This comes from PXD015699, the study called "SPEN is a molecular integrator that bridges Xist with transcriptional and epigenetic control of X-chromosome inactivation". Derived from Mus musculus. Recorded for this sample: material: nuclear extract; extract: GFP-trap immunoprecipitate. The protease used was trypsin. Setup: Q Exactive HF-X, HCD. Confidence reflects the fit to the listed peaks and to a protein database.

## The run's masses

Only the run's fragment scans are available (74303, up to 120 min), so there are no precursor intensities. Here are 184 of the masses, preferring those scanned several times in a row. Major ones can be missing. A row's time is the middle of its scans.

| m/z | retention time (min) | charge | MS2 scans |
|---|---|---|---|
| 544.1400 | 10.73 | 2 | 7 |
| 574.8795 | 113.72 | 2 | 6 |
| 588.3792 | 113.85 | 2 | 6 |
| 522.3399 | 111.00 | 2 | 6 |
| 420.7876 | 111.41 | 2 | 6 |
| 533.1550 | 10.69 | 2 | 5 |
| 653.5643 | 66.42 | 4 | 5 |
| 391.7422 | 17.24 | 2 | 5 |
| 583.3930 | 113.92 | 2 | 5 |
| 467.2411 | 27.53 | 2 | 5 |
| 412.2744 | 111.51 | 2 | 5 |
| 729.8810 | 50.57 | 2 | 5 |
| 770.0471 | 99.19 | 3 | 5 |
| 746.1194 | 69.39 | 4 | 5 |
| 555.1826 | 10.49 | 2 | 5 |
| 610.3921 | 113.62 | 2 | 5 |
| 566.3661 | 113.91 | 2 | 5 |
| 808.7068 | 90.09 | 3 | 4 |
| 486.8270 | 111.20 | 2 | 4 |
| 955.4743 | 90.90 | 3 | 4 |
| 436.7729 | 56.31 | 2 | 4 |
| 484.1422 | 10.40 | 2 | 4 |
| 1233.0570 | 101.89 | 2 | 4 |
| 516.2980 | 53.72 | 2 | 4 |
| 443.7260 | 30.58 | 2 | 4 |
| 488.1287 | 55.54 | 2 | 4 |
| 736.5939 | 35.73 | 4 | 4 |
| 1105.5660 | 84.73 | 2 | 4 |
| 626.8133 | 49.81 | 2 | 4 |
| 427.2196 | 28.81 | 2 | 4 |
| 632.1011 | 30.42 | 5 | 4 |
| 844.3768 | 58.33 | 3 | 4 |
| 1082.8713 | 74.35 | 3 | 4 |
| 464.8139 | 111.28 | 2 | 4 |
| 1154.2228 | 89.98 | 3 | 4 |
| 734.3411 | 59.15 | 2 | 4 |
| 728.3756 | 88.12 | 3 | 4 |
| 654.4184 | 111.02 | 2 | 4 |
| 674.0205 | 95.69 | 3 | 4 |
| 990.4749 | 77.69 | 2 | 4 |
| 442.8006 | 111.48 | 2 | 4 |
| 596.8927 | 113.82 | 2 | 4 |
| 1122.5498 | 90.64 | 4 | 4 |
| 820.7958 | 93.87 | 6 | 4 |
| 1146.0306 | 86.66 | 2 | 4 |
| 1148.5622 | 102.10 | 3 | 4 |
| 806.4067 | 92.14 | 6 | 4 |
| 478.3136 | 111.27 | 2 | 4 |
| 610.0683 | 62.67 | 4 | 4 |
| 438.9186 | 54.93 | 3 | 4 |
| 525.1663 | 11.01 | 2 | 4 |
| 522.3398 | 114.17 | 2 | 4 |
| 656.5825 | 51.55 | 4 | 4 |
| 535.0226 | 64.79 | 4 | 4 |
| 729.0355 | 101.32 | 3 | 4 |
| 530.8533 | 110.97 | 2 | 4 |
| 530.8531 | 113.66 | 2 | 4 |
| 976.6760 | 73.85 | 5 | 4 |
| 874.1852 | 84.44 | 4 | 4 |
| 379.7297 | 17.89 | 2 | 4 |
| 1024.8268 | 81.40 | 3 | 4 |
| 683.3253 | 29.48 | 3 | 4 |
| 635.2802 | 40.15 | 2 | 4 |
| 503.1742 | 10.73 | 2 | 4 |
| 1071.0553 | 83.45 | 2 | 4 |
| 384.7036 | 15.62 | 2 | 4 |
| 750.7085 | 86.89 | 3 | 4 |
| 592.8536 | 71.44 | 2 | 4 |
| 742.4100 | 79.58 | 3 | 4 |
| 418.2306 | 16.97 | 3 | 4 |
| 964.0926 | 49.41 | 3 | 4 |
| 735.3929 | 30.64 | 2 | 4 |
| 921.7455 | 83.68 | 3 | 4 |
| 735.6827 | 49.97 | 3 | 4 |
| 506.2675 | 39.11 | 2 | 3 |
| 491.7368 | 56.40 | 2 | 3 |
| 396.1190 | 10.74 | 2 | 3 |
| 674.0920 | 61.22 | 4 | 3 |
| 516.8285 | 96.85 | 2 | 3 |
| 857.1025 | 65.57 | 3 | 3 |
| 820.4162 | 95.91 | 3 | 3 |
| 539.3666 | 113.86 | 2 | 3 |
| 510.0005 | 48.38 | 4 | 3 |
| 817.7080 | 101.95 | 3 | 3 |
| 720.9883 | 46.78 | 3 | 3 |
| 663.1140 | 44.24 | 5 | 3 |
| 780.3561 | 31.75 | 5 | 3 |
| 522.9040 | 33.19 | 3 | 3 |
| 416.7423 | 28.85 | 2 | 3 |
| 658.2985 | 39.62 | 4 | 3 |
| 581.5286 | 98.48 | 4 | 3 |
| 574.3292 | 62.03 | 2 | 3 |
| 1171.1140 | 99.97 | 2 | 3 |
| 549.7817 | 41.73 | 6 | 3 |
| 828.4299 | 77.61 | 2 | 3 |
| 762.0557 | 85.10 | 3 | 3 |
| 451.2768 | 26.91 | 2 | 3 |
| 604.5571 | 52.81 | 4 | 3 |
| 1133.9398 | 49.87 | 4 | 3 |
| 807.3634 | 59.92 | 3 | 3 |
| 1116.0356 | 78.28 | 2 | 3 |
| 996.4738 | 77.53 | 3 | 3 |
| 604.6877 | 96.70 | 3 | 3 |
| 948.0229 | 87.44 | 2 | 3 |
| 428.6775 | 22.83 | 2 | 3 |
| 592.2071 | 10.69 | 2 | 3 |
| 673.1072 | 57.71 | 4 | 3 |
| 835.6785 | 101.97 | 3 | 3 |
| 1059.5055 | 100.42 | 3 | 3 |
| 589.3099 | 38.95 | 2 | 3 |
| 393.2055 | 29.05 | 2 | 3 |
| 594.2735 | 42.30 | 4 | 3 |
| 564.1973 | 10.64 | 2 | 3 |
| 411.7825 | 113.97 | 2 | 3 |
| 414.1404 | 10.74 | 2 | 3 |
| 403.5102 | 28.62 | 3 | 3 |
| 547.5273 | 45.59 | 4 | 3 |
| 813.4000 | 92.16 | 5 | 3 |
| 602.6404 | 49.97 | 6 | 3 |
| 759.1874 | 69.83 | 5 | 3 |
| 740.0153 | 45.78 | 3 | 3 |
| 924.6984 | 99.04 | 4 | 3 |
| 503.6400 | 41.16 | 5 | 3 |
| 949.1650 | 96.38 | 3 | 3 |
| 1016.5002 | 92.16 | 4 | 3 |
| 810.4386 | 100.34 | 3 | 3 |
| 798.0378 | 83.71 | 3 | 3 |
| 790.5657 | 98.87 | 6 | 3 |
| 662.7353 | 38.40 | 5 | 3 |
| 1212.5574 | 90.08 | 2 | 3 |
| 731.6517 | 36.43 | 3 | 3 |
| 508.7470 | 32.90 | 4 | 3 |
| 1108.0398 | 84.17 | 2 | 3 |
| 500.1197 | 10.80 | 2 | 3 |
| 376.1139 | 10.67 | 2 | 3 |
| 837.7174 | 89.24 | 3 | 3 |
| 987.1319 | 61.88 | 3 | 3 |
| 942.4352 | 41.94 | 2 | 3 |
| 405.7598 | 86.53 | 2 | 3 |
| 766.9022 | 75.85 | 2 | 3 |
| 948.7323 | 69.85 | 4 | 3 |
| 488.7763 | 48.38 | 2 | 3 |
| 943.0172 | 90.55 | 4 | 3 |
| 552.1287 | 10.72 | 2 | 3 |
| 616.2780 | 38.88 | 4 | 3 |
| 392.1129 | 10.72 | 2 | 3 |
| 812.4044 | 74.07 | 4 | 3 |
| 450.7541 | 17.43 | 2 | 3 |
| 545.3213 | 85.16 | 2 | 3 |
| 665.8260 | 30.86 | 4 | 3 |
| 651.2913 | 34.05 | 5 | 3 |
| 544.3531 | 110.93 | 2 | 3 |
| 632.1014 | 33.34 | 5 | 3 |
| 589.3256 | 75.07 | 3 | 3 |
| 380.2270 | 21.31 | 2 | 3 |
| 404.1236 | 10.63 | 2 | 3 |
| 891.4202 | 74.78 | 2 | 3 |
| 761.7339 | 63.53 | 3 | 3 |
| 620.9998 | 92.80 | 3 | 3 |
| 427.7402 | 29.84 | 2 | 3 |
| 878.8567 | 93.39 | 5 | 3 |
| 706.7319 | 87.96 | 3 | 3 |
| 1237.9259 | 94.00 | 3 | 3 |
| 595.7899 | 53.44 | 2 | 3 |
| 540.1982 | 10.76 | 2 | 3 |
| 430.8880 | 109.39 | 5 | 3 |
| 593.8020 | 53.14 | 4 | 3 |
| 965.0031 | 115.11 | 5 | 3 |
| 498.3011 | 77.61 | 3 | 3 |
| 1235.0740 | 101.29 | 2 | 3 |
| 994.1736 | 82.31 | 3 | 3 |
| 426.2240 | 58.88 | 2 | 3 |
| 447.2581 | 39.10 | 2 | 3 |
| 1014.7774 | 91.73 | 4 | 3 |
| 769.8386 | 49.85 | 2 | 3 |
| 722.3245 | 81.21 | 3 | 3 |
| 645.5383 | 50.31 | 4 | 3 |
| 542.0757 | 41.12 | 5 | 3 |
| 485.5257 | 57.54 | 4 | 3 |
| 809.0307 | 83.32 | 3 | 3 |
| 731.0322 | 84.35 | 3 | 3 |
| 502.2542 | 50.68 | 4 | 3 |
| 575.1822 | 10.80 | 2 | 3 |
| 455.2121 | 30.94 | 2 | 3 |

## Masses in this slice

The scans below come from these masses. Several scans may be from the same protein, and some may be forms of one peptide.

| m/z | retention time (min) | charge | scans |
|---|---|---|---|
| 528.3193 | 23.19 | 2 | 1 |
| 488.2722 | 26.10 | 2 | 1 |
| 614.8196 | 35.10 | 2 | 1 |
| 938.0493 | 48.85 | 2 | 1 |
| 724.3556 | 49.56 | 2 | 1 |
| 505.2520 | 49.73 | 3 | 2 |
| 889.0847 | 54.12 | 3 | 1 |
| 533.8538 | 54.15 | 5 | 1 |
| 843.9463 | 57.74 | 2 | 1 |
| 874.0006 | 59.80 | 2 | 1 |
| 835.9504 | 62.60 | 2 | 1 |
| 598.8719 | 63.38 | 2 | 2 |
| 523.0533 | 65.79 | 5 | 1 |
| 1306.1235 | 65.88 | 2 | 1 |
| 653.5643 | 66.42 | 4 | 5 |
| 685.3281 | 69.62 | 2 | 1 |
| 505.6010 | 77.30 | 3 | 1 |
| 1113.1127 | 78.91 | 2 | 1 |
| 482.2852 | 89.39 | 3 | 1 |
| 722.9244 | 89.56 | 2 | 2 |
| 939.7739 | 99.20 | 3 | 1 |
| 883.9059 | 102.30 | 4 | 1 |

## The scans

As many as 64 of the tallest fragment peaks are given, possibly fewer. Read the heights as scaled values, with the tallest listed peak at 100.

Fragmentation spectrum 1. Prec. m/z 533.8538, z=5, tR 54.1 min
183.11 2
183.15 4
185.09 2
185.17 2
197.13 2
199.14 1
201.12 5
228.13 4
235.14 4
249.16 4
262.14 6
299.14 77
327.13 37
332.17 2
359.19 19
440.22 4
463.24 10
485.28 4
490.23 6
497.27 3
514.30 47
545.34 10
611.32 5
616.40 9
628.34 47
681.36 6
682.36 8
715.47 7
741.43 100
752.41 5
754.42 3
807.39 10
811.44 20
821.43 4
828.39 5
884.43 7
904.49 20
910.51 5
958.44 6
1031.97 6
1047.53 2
Annotation: y2 at 262.14 | y3 at 359.19 | y4 at 490.23 | b17++ at 958.44 | b18++ at 1031.97
Assignment: KCNM[Oxidation]D[Dehydrated]QAGRPKCPLDPYFIMPDK
Confidence: 0.15
Competing matches: KCNM[Oxidation]DQAGRPKCPLD[Dehydrated]PYFIMPDK [0.15]; another sequence or form [0.70]
The peaks do not settle the modification site.

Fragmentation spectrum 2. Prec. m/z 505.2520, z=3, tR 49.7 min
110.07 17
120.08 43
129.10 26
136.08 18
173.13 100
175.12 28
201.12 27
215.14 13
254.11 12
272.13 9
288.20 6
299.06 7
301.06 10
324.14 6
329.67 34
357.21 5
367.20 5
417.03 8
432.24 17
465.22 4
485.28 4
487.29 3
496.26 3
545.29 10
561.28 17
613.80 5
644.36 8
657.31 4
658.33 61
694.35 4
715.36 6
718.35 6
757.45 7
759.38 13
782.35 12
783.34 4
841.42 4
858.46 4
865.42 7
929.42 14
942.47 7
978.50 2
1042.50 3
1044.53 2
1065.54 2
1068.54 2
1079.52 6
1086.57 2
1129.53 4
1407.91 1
Annotation: imm. F at 120.08 | y1-H2O at 129.10 | a2 at 173.13 | b2 at 201.12 | int(SPS-H2O) at 254.11 | int(SPS) at 272.13 | b4-H2O at 367.20 | y8++ at 465.22 | y11++ at 613.80 | y12++ at 657.31 | y7-CH4SO at 718.35 | y7 at 782.35 | y8-CH4SO at 865.42 | y8 at 929.42 | y9 at 1042.50 | y10-CH4SO at 1065.54 | y10 at 1129.53
Assignment: SISPSIFGGMDM[Oxidation]KK
Confidence: 0.50
Competing matches: SISPSIFGGM[Oxidation]DMKK [0.35]
The peaks do not settle the modification site.
Likely co-fragmented peptide: ITSKDIVTPEAWR, 3+, precursor 505.94. Ions: y1 at 175.12 | b2 at 215.14 | y3 at 432.24 | b5 at 545.29 | y4 at 561.28 | y5 at 658.33 | b7 at 757.45 | y6 at 759.38

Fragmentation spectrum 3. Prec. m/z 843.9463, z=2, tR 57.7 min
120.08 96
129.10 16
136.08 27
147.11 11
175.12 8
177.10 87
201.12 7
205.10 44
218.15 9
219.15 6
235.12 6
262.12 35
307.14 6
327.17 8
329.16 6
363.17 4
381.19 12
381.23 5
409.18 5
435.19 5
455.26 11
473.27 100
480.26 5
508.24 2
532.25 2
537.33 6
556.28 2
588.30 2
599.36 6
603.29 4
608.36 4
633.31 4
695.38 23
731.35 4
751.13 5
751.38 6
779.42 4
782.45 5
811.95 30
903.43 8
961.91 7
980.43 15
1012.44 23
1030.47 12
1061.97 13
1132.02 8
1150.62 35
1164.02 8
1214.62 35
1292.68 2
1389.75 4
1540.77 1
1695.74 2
Annotation: y1-H2O at 129.10 | y1 at 147.11 | y2-NH3 at 201.12 | y2 at 218.15 | int(PGTA) at 327.17 | b3 at 329.16 | y5-H2O at 455.26 | y5 at 473.27 | b5 at 556.28 | y6 at 588.30 | b7 at 782.45 | parent-CH4SO++ at 811.95 | b11-CH4SO at 1150.62 | b11 at 1214.62 | b15 at 1540.77
Assignment: RGDINLLM[Oxidation]LGDPGTAK
Confidence: 0.90
Competing matches: none close

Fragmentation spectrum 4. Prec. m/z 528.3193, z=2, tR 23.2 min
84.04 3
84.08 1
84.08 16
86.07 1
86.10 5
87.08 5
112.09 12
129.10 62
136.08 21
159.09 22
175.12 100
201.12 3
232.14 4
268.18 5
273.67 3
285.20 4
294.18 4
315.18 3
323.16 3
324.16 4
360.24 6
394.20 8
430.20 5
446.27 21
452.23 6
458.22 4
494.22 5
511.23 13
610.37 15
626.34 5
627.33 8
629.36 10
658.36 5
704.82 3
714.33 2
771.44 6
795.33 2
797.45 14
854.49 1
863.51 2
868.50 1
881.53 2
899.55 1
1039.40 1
Annotation: imm. K-NH3 at 84.08 | imm. L/I at 86.10 | imm. R-NH3 at 112.09 | y1 at 175.12 | b2-NH3 at 268.18 | b2 at 285.20 | y4 at 446.27 | b5 at 610.37 | y6 at 658.36 | y7 at 771.44 | b8-H2O at 863.51 | b8 at 881.53
Assignment: KRLPDGLTR
Confidence: 0.98
Competing matches: none close

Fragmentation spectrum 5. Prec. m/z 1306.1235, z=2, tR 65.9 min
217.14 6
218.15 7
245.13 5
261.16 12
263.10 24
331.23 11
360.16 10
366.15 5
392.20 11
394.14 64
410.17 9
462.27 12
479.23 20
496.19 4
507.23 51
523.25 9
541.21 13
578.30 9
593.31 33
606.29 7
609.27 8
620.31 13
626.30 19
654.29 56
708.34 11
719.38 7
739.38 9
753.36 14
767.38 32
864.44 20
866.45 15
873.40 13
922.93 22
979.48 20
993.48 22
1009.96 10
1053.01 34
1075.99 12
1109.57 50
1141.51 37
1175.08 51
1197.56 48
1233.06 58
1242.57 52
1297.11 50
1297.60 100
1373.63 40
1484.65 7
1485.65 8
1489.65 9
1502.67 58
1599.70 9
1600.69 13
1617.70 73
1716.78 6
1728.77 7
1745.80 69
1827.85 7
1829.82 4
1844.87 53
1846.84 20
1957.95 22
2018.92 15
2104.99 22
Annotation: int(MI-CO) at 217.14 | y2 at 218.15 | int(MI) at 245.13 | int(IF) at 261.16 | b2 at 263.10 | y3 at 331.23 | int(DMI) at 360.16 | a3 at 366.15 | int(MIF) at 392.20 | b3 at 394.14 | y4 at 462.27 | a4 at 479.23 | b4 at 507.23 | y5 at 593.31 | a5 at 626.30 | b5 at 654.29 | y6 at 708.34 | a6 at 739.38 | b6 at 767.38 | y7 at 864.44 | b7 at 866.45 | y14++ at 873.40 | y15++ at 922.93 | y16++ at 979.48 | y8 at 993.48 | b16++ at 1009.96 | y17++ at 1053.01 | b9 at 1109.57 | y19++ at 1175.08 | b19++ at 1197.56 | b20++ at 1233.06 | parent-H2O++ at 1297.11 | parent-NH3++ at 1297.60 | y11 at 1373.63 | y12-H2O at 1484.65 | y12-NH3 at 1485.65 | y12 at 1502.67 | y13-H2O at 1599.70 | y13-H2O 13C at 1600.69 | y13 at 1617.70 | y14-NH3 at 1728.77 | y14 at 1745.80 | y15 at 1844.87 | y16 at 1957.95 | b16 at 2018.92
Assignment: FDMIFIVKDEHNEERDMMLAK
Confidence: 0.99
Competing matches: none close

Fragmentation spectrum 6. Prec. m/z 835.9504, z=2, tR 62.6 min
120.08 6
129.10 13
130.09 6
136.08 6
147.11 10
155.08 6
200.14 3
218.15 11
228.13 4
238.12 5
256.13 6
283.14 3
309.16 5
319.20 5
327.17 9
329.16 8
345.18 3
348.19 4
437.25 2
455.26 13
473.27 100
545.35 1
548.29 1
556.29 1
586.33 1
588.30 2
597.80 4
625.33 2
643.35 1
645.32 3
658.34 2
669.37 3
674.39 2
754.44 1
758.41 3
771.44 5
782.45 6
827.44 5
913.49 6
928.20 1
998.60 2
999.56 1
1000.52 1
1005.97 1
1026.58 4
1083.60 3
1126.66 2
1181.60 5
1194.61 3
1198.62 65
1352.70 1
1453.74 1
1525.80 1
Compared with scan 3, the neutral mass is about 15.99 Da lighter. The peaks in common include that scan's b3, b5, b7, y1, y2, y5 and y6. Shifted by that mass: scan 3's b11 to 1198.62.
Annotation: y1-H2O at 129.10 | y1-NH3 at 130.09 | y1 at 147.11 | int(PG) at 155.08 | y2-H2O at 200.14 | y2 at 218.15 | int(IN) at 228.13 | int(PGT-H2O) at 238.12 | int(PGT) at 256.13 | y3 at 319.20 | int(PGTA) at 327.17 | b3 at 329.16 | y5-H2O at 455.26 | y5 at 473.27 | b5 at 556.29 | y6 at 588.30 | y7 at 645.32 | b6 at 669.37 | y8 at 758.41 | b7 at 782.45 | parent-NH3++ at 827.44 | b8 at 913.49 | b9 at 1026.58 | b10 at 1083.60 | b11-NH3 at 1181.60 | b11 at 1198.62 | b13 at 1352.70 | b14 at 1453.74
Assignment: RGDINLLMLGDPGTAK
Confidence: 0.99
Competing matches: none close

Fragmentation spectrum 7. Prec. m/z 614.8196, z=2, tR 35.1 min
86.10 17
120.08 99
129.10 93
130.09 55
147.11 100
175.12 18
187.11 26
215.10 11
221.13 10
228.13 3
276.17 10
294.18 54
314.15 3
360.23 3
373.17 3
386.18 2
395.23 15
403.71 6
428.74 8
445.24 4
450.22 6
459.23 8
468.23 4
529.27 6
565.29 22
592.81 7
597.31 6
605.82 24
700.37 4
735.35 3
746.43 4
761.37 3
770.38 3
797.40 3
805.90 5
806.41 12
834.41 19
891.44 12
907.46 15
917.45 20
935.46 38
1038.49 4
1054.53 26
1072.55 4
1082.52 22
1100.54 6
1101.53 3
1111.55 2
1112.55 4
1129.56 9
Annotation: imm. F at 120.08 | a2 at 129.10 | y1-NH3 at 130.09 | y1 at 147.11 | y2-H2O at 276.17 | y2 at 294.18 | b4 at 373.17 | y3 at 395.23 | y7++ at 428.74 | b9-H2O++ at 459.23 | b9++ at 468.23 | b5 at 529.27 | y10++ at 565.29 | parent-H2O++ at 605.82 | y6 at 700.37 | a8 at 806.41 | b8 at 834.41 | a9 at 907.46 | b9-H2O at 917.45 | b9 at 935.46 | y9-H2O at 1054.53 | y9 at 1072.55 | b10 at 1082.52 | y10-H2O at 1111.55 | y10 at 1129.56
Assignment: VGTDRTGFTFK
Confidence: 0.99
Competing matches: none close

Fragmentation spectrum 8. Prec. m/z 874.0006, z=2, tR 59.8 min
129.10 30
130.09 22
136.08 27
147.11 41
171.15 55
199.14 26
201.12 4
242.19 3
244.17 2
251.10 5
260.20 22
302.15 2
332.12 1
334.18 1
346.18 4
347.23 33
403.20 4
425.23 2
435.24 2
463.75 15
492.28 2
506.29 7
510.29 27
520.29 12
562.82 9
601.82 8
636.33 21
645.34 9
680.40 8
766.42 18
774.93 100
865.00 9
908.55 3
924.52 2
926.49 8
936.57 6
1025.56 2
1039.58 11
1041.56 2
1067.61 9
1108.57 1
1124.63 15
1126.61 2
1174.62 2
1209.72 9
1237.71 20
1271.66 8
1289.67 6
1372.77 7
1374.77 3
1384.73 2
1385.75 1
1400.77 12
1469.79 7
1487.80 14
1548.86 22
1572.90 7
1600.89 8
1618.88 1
Annotation: y1-H2O at 129.10 | y1-NH3 at 130.09 | imm. Y at 136.08 | y1 at 147.11 | a2 at 171.15 | b2 at 199.14 | int(VT) at 201.12 | y2-H2O at 242.19 | int(YS) at 251.10 | y2 at 260.20 | int(IMG) at 302.15 | int(GIY) at 334.18 | int(TIM) at 346.18 | y3 at 347.23 | int(PGNR) at 425.23 | y4-H2O at 492.28 | y4 at 510.29 | b11++ at 562.82 | y6 at 680.40 | y14-NH3++ at 766.42 | y14++ at 774.93 | parent-H2O++ at 865.00 | y8 at 924.52 | b9 at 936.57 | b10 at 1067.61 | b11 at 1124.63 | a12 at 1209.72 | b12 at 1237.71 | a13 at 1372.77 | b13 at 1400.77 | b14-H2O at 1469.79 | b14 at 1487.80 | y14 at 1548.86 | a15 at 1572.90 | b15 at 1600.89
Assignment: VVPGNRVTIMGIYSIK
Confidence: 0.98
Competing matches: none close

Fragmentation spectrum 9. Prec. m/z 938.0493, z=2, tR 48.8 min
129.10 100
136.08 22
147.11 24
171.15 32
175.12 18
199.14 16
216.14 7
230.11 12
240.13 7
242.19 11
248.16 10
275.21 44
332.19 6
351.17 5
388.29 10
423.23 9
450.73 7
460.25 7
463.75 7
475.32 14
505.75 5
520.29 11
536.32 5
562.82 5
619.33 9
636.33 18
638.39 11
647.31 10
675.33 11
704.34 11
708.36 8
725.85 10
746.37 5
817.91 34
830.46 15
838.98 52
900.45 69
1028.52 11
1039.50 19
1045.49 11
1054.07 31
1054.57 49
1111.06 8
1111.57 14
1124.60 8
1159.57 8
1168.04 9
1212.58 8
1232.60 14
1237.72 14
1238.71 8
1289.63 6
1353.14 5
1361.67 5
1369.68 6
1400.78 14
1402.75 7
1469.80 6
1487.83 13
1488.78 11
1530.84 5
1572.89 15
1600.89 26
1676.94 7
Relative to scan 8, the neutral mass is about 128.10 Da heavier. The peaks in common include scan 8's b2, b11++, b12, b13, b14, b15 and y1. Moved by the same mass, divided by the ion's charge: that scan's y2 to 388.29 (y3 here), y3 to 475.32 (y4 here), y4 to 638.39 (y5 here), y14 to 1676.94 (y15 here), y14++ to 838.98 (y15++ here).
Annotation: y1-H2O at 129.10 | imm. Y at 136.08 | y1 at 147.11 | a2 at 171.15 | b2 at 199.14 | y2 at 275.21 | y3 at 388.29 | y4 at 475.32 | b11++ at 562.82 | y5 at 638.39 | y15-NH3++ at 830.46 | y15++ at 838.98 | b12 at 1237.72 | b13 at 1400.78 | b14-H2O at 1469.80 | b14 at 1487.83 | a15 at 1572.89 | b15 at 1600.89 | y15 at 1676.94
Assignment: VVPGNRVTIMGIYSIKK
Confidence: 0.90
Competing matches: none close

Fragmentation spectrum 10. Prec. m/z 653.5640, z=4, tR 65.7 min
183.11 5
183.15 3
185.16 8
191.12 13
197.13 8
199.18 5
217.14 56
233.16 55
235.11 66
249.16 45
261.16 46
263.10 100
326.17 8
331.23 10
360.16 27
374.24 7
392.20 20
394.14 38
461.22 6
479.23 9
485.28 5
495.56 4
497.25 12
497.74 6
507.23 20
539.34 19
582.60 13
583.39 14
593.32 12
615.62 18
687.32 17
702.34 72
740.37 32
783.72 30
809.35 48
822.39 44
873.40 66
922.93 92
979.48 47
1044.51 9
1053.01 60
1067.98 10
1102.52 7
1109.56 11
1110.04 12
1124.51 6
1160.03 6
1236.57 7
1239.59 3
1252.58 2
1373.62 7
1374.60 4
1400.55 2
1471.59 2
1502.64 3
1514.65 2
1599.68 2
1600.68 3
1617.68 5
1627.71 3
The same neutral mass as scan 5, at another charge and at about the same time. Recurring here: that scan's b4, y3, y5, y11, y14++, y15++, y16++ and y17++.
Annotation: int(IF-CO) at 233.16 | a2 at 235.11 | int(IF) at 261.16 | b2 at 263.10 | y3 at 331.23 | int(DMI) at 360.16 | int(IFI) at 374.24 | int(MIF) at 392.20 | b3 at 394.14 | a4 at 479.23 | y8++ at 497.25 | b4 at 507.23 | y14+++ at 582.60 | y5 at 593.32 | y15+++ at 615.62 | y11++ at 687.32 | y17+++ at 702.34 | y19+++ at 783.72 | y13++ at 809.35 | y14++ at 873.40 | y15++ at 922.93 | y16++ at 979.48 | y17++ at 1053.01 | y10 at 1236.57 | y11 at 1373.62 | y13-H2O at 1599.68 | y13-NH3 at 1600.68
Assignment: FDMIFIVKDEHNEERDMMLAK
Confidence: 0.99
Competing matches: none close

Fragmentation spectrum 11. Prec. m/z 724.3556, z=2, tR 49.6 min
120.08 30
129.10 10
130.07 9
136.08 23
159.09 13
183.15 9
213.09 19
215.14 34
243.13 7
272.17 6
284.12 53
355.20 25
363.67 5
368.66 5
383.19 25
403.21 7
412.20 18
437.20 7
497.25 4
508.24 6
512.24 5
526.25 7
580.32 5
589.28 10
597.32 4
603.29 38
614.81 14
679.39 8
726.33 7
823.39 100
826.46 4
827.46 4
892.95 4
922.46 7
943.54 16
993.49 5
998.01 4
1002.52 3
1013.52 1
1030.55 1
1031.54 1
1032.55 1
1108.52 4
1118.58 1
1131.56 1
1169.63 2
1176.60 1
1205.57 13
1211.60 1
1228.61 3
Annotation: int(PD) at 213.09 | a2 at 215.14 | b2 at 243.13 | y2 at 272.17 | int(PDA) at 284.12 | y6++ at 363.67 | int(PDAV) at 383.19 | y7++ at 412.20 | b4-H2O at 437.20 | y9++ at 497.25 | b5-H2O at 508.24 | b5 at 526.25 | y5 at 589.28 | y11++ at 603.29 | y6 at 726.33 | y7 at 823.39 | y8 at 922.46 | y9 at 993.49 | y10 at 1108.52 | y11 at 1205.57
Assignment: ELPDAVPHGEMPR
Confidence: 0.99
Competing matches: none close

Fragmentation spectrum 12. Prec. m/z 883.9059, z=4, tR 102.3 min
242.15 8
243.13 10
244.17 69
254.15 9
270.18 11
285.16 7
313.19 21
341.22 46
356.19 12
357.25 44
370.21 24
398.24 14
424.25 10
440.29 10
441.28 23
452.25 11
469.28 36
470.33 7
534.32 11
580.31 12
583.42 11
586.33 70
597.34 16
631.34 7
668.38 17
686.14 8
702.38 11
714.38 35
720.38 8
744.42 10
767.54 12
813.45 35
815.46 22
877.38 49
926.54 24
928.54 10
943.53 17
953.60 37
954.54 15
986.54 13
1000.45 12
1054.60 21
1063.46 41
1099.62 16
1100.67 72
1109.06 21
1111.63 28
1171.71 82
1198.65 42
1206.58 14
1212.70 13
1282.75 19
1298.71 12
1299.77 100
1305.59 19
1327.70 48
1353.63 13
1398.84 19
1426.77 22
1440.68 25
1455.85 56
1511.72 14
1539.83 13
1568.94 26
Annotation: y4 at 534.32 | y5-H2O at 631.34 | y6 at 720.38 | y7-H2O at 815.46 | b7 at 877.38 | y17++ at 1000.45 | b8 at 1063.46 | y10 at 1206.58 | b10 at 1305.59 | y11 at 1353.63 | y12 at 1440.68 | y13 at 1511.72
Assignment: HYNLGEYWIEVEMEDLASFDEELADHLHK
Confidence: 0.90
Competing matches: none close

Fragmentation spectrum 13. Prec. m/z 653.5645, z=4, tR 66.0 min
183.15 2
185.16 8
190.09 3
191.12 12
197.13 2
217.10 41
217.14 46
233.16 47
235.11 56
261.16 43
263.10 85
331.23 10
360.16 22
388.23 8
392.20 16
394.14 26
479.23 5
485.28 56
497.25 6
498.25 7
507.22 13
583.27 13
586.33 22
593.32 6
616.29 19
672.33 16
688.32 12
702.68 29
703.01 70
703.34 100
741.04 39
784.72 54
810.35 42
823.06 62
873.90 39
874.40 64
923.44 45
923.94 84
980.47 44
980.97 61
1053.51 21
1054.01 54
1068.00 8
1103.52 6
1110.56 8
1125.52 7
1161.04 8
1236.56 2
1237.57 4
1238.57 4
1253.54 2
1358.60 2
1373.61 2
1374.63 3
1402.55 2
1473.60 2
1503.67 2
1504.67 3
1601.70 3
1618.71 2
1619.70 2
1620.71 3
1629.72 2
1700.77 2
Same precursor as scan 10 and at about the same time. Shared peaks include scan 10's b2, b3, b4, y3, y5, y8++, y10 and y11.
Annotation: a2 at 235.11 | b2 at 263.10 | y3 at 331.23 | b3 at 394.14 | a4 at 479.23 | y8++ at 497.25 | b4 at 507.22 | b14+++ at 583.27 | y5 at 593.32 | b14++ at 874.40 | y10 at 1236.56 | y11 at 1373.61
Assignment: FDMIFIVKDEHNEERDMMLAK
Confidence: 0.90
Competing matches: none close

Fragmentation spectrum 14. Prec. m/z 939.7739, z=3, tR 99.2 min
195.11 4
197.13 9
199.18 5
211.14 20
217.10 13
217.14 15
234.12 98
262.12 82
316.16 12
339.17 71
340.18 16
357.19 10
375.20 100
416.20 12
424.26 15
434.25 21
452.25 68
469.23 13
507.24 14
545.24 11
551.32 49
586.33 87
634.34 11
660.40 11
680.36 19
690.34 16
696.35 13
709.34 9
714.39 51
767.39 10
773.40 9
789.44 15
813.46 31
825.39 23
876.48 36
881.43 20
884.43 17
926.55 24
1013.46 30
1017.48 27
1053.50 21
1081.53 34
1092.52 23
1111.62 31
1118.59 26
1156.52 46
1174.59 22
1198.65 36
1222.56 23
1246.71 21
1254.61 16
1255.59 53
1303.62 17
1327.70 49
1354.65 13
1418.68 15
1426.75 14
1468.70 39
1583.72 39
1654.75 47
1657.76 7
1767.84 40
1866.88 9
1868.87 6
Annotation: a2 at 234.12 | b2 at 262.12 | b3-H2O at 357.19 | b3 at 375.20 | y3 at 434.25 | y5 at 696.35 | y6 at 825.39 | y16++ at 884.43 | y8 at 1053.50 | y9 at 1156.52 | y10 at 1255.59 | y11 at 1354.65 | y13 at 1468.70 | y14 at 1583.72 | y15 at 1654.75 | y16 at 1767.84 | y17 at 1866.88
Assignment: NFIMEGGAMVLADGGVVCIDEFDKMR
Confidence: 0.99
Competing matches: none close

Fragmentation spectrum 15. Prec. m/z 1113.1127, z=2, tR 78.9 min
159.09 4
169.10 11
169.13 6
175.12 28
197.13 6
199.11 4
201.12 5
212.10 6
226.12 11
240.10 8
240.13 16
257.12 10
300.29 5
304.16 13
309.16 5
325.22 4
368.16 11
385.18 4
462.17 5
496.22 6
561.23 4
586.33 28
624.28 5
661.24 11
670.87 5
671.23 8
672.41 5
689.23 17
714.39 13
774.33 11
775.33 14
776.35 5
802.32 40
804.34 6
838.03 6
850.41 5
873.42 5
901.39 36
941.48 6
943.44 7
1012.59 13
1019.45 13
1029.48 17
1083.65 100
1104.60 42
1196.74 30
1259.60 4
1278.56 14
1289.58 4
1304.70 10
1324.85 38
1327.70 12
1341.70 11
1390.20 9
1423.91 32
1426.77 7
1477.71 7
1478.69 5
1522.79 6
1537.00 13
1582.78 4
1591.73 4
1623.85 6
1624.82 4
Annotation: y1 at 175.12 | int(IS) at 201.12 | a6 at 661.24 | b6-H2O at 671.23 | b6 at 689.23 | a7 at 774.33 | b7 at 802.32 | b8 at 901.39 | b9 at 1029.48 | y11 at 1083.65 | parent-NH3++ at 1104.60 | y12 at 1196.74 | y13 at 1324.85 | y14 at 1423.91 | b14 at 1522.79 | y15 at 1537.00
Assignment: SDMMSHLVKIPGIIISASAVR
Confidence: 0.90
Competing matches: none close

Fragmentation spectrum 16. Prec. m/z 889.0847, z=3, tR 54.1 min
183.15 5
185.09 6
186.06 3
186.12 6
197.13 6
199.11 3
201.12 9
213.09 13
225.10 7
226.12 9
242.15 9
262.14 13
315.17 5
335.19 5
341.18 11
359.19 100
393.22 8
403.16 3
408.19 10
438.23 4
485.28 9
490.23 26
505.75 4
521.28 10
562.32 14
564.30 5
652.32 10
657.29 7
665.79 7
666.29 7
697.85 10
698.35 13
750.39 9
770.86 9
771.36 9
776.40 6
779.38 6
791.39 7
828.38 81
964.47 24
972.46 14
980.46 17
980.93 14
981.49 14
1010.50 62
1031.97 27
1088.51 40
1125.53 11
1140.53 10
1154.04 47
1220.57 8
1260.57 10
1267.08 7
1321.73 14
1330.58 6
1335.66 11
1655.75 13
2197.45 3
Annotation: int(DP-CO) at 185.09 | int(DP) at 213.09 | y2 at 262.14 | y3-H2O at 341.18 | y3 at 359.19 | int(PYF) at 408.19 | y4 at 490.23 | y8++ at 505.75 | int(PYFI) at 521.28 | int(PYFIM) at 652.32 | b12-NH3++ at 657.29 | b12++ at 665.79 | b12++ 13C at 666.29 | y6 at 750.39 | b14++ at 770.86 | b14++ 13C at 771.36 | b15++ at 828.38 | y8 at 1010.50 | b18++ at 1031.97 | b19++ at 1088.51 | y9 at 1125.53 | b20++ at 1154.04 | y22-NH3++ at 1260.57 | b12 at 1330.58 | y11 at 1335.66 | b15 at 1655.75
Assignment: KCNM[Oxidation]D[Dehydrated]QAGRPKCPLDPYFIMPDK
Confidence: 0.35
Competing matches: another sequence or form [0.65]

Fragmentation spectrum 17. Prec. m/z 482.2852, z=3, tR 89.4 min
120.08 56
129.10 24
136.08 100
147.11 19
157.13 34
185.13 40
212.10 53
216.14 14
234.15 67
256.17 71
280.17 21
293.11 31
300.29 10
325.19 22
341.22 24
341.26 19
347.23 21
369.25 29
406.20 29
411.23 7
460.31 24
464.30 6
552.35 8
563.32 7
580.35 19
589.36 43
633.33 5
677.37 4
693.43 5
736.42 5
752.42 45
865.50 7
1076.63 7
Annotation: y1-H2O at 129.10 | imm. Y at 136.08 | y1 at 147.11 | a2 at 157.13 | b2 at 185.13 | int(PN) at 212.10 | y2-H2O at 216.14 | y2 at 234.15 | b3 at 256.17 | int(YE) at 293.11 | int(LPN) at 325.19 | y3 at 347.23 | b4 at 369.25 | int(IYE) at 406.20 | y4 at 460.31 | a6 at 552.35 | b6-NH3 at 563.32 | b6 at 580.35 | y5 at 589.36 | b7 at 693.43 | y6 at 752.42 | y7 at 865.50
Assignment: LAALPNIYELISK
Confidence: 0.99
Competing matches: none close

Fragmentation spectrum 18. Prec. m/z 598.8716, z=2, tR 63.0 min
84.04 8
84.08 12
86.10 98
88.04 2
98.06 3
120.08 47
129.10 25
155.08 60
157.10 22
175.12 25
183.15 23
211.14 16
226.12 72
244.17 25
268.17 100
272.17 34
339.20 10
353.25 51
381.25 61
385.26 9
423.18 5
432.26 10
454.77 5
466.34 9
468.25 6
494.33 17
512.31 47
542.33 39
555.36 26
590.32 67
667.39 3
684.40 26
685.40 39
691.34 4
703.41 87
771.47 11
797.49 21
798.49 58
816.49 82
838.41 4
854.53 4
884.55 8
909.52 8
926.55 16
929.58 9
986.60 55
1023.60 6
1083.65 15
Annotation: imm. L/I at 86.10 | int(PG) at 155.08 | y1 at 175.12 | a2 at 183.15 | b2 at 211.14 | b3 at 268.17 | a4 at 353.25 | b4 at 381.25 | y4 at 432.26 | a5 at 466.34 | b5 at 494.33 | y11++ at 542.33 | y6 at 590.32 | y7-H2O at 685.40 | y7 at 703.41 | y8-H2O at 798.49 | y8 at 816.49 | y9 at 929.58 | y10 at 986.60 | y11 at 1083.65
Assignment: IPGIIISASAVR
Confidence: 0.99
Competing matches: none close

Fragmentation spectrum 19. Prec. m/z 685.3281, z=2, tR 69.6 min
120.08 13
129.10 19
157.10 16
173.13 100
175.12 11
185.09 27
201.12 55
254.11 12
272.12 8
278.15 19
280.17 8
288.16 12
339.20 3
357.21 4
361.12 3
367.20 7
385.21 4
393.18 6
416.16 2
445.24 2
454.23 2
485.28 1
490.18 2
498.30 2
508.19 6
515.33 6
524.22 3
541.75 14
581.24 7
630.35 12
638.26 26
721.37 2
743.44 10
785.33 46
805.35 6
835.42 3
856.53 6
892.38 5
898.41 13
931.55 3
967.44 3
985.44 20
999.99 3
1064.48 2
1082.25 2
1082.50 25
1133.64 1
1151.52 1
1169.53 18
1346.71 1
Annotation: imm. F at 120.08 | y1-H2O at 129.10 | int(SP-CO) at 157.10 | a2 at 173.13 | int(SP) at 185.09 | b2 at 201.12 | int(SPS-H2O) at 254.11 | int(SPS) at 272.12 | y2 at 278.15 | b3 at 288.16 | a4 at 357.21 | int(GGMD) at 361.12 | b4-H2O at 367.20 | b4 at 385.21 | y3 at 393.18 | int(PSIF) at 445.24 | b5-H2O at 454.23 | y4 at 524.22 | y10++ at 541.75 | y5 at 581.24 | y6 at 638.26 | y7 at 785.33 | y8 at 898.41 | y9-H2O at 967.44 | y9 at 985.44 | y10-H2O at 1064.48 | y10 at 1082.50 | y11-H2O at 1151.52 | y11 at 1169.53
Assignment: SISPSIFGGMDMK
Confidence: 0.99
Competing matches: none close

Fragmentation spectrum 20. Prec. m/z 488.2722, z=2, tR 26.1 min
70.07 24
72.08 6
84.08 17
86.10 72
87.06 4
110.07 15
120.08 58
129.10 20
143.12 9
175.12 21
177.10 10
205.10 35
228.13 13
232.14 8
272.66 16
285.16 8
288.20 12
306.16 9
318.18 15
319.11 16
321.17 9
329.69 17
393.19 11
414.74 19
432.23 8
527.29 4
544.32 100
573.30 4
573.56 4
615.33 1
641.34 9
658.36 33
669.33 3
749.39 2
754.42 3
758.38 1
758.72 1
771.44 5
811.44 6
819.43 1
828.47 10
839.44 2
Annotation: imm. P at 70.07 | imm. K-NH3 at 84.08 | imm. L/I at 86.10 | imm. N at 87.06 | imm. F at 120.08 | y1 at 175.12 | a2 at 177.10 | b2 at 205.10 | int(LN) at 228.13 | y2 at 232.14 | y5++ at 272.66 | int(GLN) at 285.16 | b3 at 318.18 | y6-NH3++ at 321.17 | y6++ at 329.69 | y8++ at 414.74 | b4 at 432.23 | y5-NH3 at 527.29 | y5 at 544.32 | y6-NH3 at 641.34 | y6 at 658.36 | y7-NH3 at 754.42 | y7 at 771.44 | y8-NH3 at 811.44 | y8 at 828.47
Assignment: FGLNPSKGR
Confidence: 0.99
Competing matches: none close

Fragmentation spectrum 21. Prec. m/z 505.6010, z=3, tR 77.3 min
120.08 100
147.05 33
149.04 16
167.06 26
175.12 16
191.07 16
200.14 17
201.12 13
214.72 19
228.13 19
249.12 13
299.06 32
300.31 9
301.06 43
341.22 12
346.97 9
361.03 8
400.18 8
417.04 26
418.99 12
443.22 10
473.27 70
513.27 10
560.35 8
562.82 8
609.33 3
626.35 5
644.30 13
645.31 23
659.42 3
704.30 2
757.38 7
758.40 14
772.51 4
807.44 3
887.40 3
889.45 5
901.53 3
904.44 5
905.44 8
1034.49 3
Compared with scan 6, this peptide measures about 156.11 Da lighter. The peaks in common include scan 6's y5 and y8. Shifted by that mass: that scan's b5 to 400.18 (b4 here), b6 to 513.27 (b5 here), b7 to 626.35 (b6 here).
Annotation: y2-H2O at 200.14 | y2-NH3 at 201.12 | y5-H2O++ at 228.13 | int(INL) at 341.22 | b4 at 400.18 | y5 at 473.27 | b5 at 513.27 | b6 at 626.35 | y8 at 758.40
Assignment: GDINLLMLGDPGTAK
Confidence: 0.90
Competing matches: none close

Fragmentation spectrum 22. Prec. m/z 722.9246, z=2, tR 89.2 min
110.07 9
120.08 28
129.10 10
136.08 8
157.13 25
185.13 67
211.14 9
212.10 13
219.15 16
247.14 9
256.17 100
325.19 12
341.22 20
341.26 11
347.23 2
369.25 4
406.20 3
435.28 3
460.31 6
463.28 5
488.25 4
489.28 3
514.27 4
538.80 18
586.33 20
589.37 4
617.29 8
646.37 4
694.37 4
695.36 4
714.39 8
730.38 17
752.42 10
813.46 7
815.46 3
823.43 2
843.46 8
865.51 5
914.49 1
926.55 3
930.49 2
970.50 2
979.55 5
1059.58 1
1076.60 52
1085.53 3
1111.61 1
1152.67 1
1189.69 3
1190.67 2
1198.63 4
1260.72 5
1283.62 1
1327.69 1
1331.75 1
Same neutral mass as scan 17, in a different charge state and at about the same time. Recurring here: that scan's b2, b3, b4, y3, y4, y6 and y7.
Annotation: y1-H2O at 129.10 | imm. Y at 136.08 | a2 at 157.13 | b2 at 185.13 | int(LP) at 211.14 | int(PN) at 212.10 | b3 at 256.17 | int(LPN) at 325.19 | a4 at 341.26 | y3 at 347.23 | b4 at 369.25 | int(IYE) at 406.20 | y4 at 460.31 | int(PNIY) at 488.25 | y9++ at 538.80 | int(PNIYE) at 617.29 | int(PNIYEL) at 730.38 | y6 at 752.42 | y7 at 865.51 | y8 at 979.55 | y9-NH3 at 1059.58 | y9 at 1076.60 | y10 at 1189.69 | y11 at 1260.72 | y12 at 1331.75
Assignment: LAALPNIYELISK
Confidence: 0.99
Competing matches: none close

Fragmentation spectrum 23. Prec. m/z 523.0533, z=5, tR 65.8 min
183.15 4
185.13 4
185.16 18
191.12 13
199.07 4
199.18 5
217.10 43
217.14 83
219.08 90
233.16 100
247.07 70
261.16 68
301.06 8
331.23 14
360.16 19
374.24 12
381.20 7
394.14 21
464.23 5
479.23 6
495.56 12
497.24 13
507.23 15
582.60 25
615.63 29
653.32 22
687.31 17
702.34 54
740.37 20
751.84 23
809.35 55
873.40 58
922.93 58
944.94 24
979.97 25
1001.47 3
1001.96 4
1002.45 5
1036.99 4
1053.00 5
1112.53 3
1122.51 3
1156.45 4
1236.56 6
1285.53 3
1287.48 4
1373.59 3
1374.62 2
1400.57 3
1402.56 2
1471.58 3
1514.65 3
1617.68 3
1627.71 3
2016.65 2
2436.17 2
The same neutral mass as scan 13, in a different charge state and at about the same time. Shared peaks include scan 13's b3, b4, y3, y8++ and y10.
Annotation: y3 at 331.23 | int(DMI) at 360.16 | int(IFI) at 374.24 | b3 at 394.14 | a4 at 479.23 | y8++ at 497.24 | b4 at 507.23 | y14+++ at 582.60 | y15+++ at 615.63 | y16+++ at 653.32 | y11++ at 687.31 | y17+++ at 702.34 | y12++ at 751.84 | y13++ at 809.35 | y14++ at 873.40 | y15++ at 922.93 | y17++ at 1053.00 | y9 at 1122.51 | y10 at 1236.56 | y13 at 1617.68
Assignment: FDMIFIVKDEHNEERDMMLAK
Confidence: 0.99
Competing matches: none close

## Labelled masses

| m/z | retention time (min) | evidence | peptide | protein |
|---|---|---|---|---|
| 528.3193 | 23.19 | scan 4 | KRLPDGLTR | Mcm5 |
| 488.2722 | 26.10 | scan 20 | FGLNPSKGR | Mcm5 |
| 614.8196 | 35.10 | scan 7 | VGTDRTGFTFK | Mcm5 |
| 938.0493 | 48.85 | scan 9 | VVPGNRVTIMGIYSIKK | Mcm5 |
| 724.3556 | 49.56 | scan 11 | ELPDAVPHGEMPR | Mcm5 |
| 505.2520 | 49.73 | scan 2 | SISPSIFGGMDM[Oxidation]KK (site uncertain) | Mcm5 |
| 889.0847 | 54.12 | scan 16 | KCNM[Oxidation]D[Dehydrated]QAGRPKCPLDPYFIMPDK (only a guess) | Mcm5, if the peptide is right |
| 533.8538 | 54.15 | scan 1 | KCNM[Oxidation]D[Dehydrated]QAGRPKCPLDPYFIMPDK (only a guess) | Mcm5, if the peptide is right |
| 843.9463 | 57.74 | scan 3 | RGDINLLM[Oxidation]LGDPGTAK | Mcm5 |
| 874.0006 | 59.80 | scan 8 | VVPGNRVTIMGIYSIK | Mcm5 |
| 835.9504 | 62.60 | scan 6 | RGDINLLMLGDPGTAK | Mcm5 |
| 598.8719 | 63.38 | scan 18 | IPGIIISASAVR | Mcm5 |
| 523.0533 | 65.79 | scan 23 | FDMIFIVKDEHNEERDMMLAK | Mcm5 |
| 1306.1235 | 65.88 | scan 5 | FDMIFIVKDEHNEERDMMLAK | Mcm5 |
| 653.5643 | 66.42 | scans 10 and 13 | FDMIFIVKDEHNEERDMMLAK | Mcm5 |
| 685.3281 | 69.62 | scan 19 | SISPSIFGGMDMK | Mcm5 |
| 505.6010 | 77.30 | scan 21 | GDINLLMLGDPGTAK | Mcm5 |
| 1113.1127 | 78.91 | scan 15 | SDMMSHLVKIPGIIISASAVR | Mcm5 |
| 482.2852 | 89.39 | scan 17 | LAALPNIYELISK | Mcm5 |
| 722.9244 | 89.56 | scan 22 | LAALPNIYELISK | Mcm5 |
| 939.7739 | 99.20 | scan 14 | NFIMEGGAMVLADGGVVCIDEFDKMR | Mcm5 |
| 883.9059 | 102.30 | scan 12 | HYNLGEYWIEVEMEDLASFDEELADHLHK | Mcm5 |

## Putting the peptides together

- Scans 2, 3, 4, 5, 6, 7, 8, 9, 10, 11, 12, 13, 14, 15, 17, 18, 19, 20, 21, 22 and 23: 16 peptides of DNA replication licensing factor MCM5 (Mcm5, P49718). These scans cover residues 44-54, 62-90, 142-162, 231-243, 257-282, 325-351, 363-387, 426-451 and 514-534 of its 734 residues. Scans 1 and 16 may belong here too.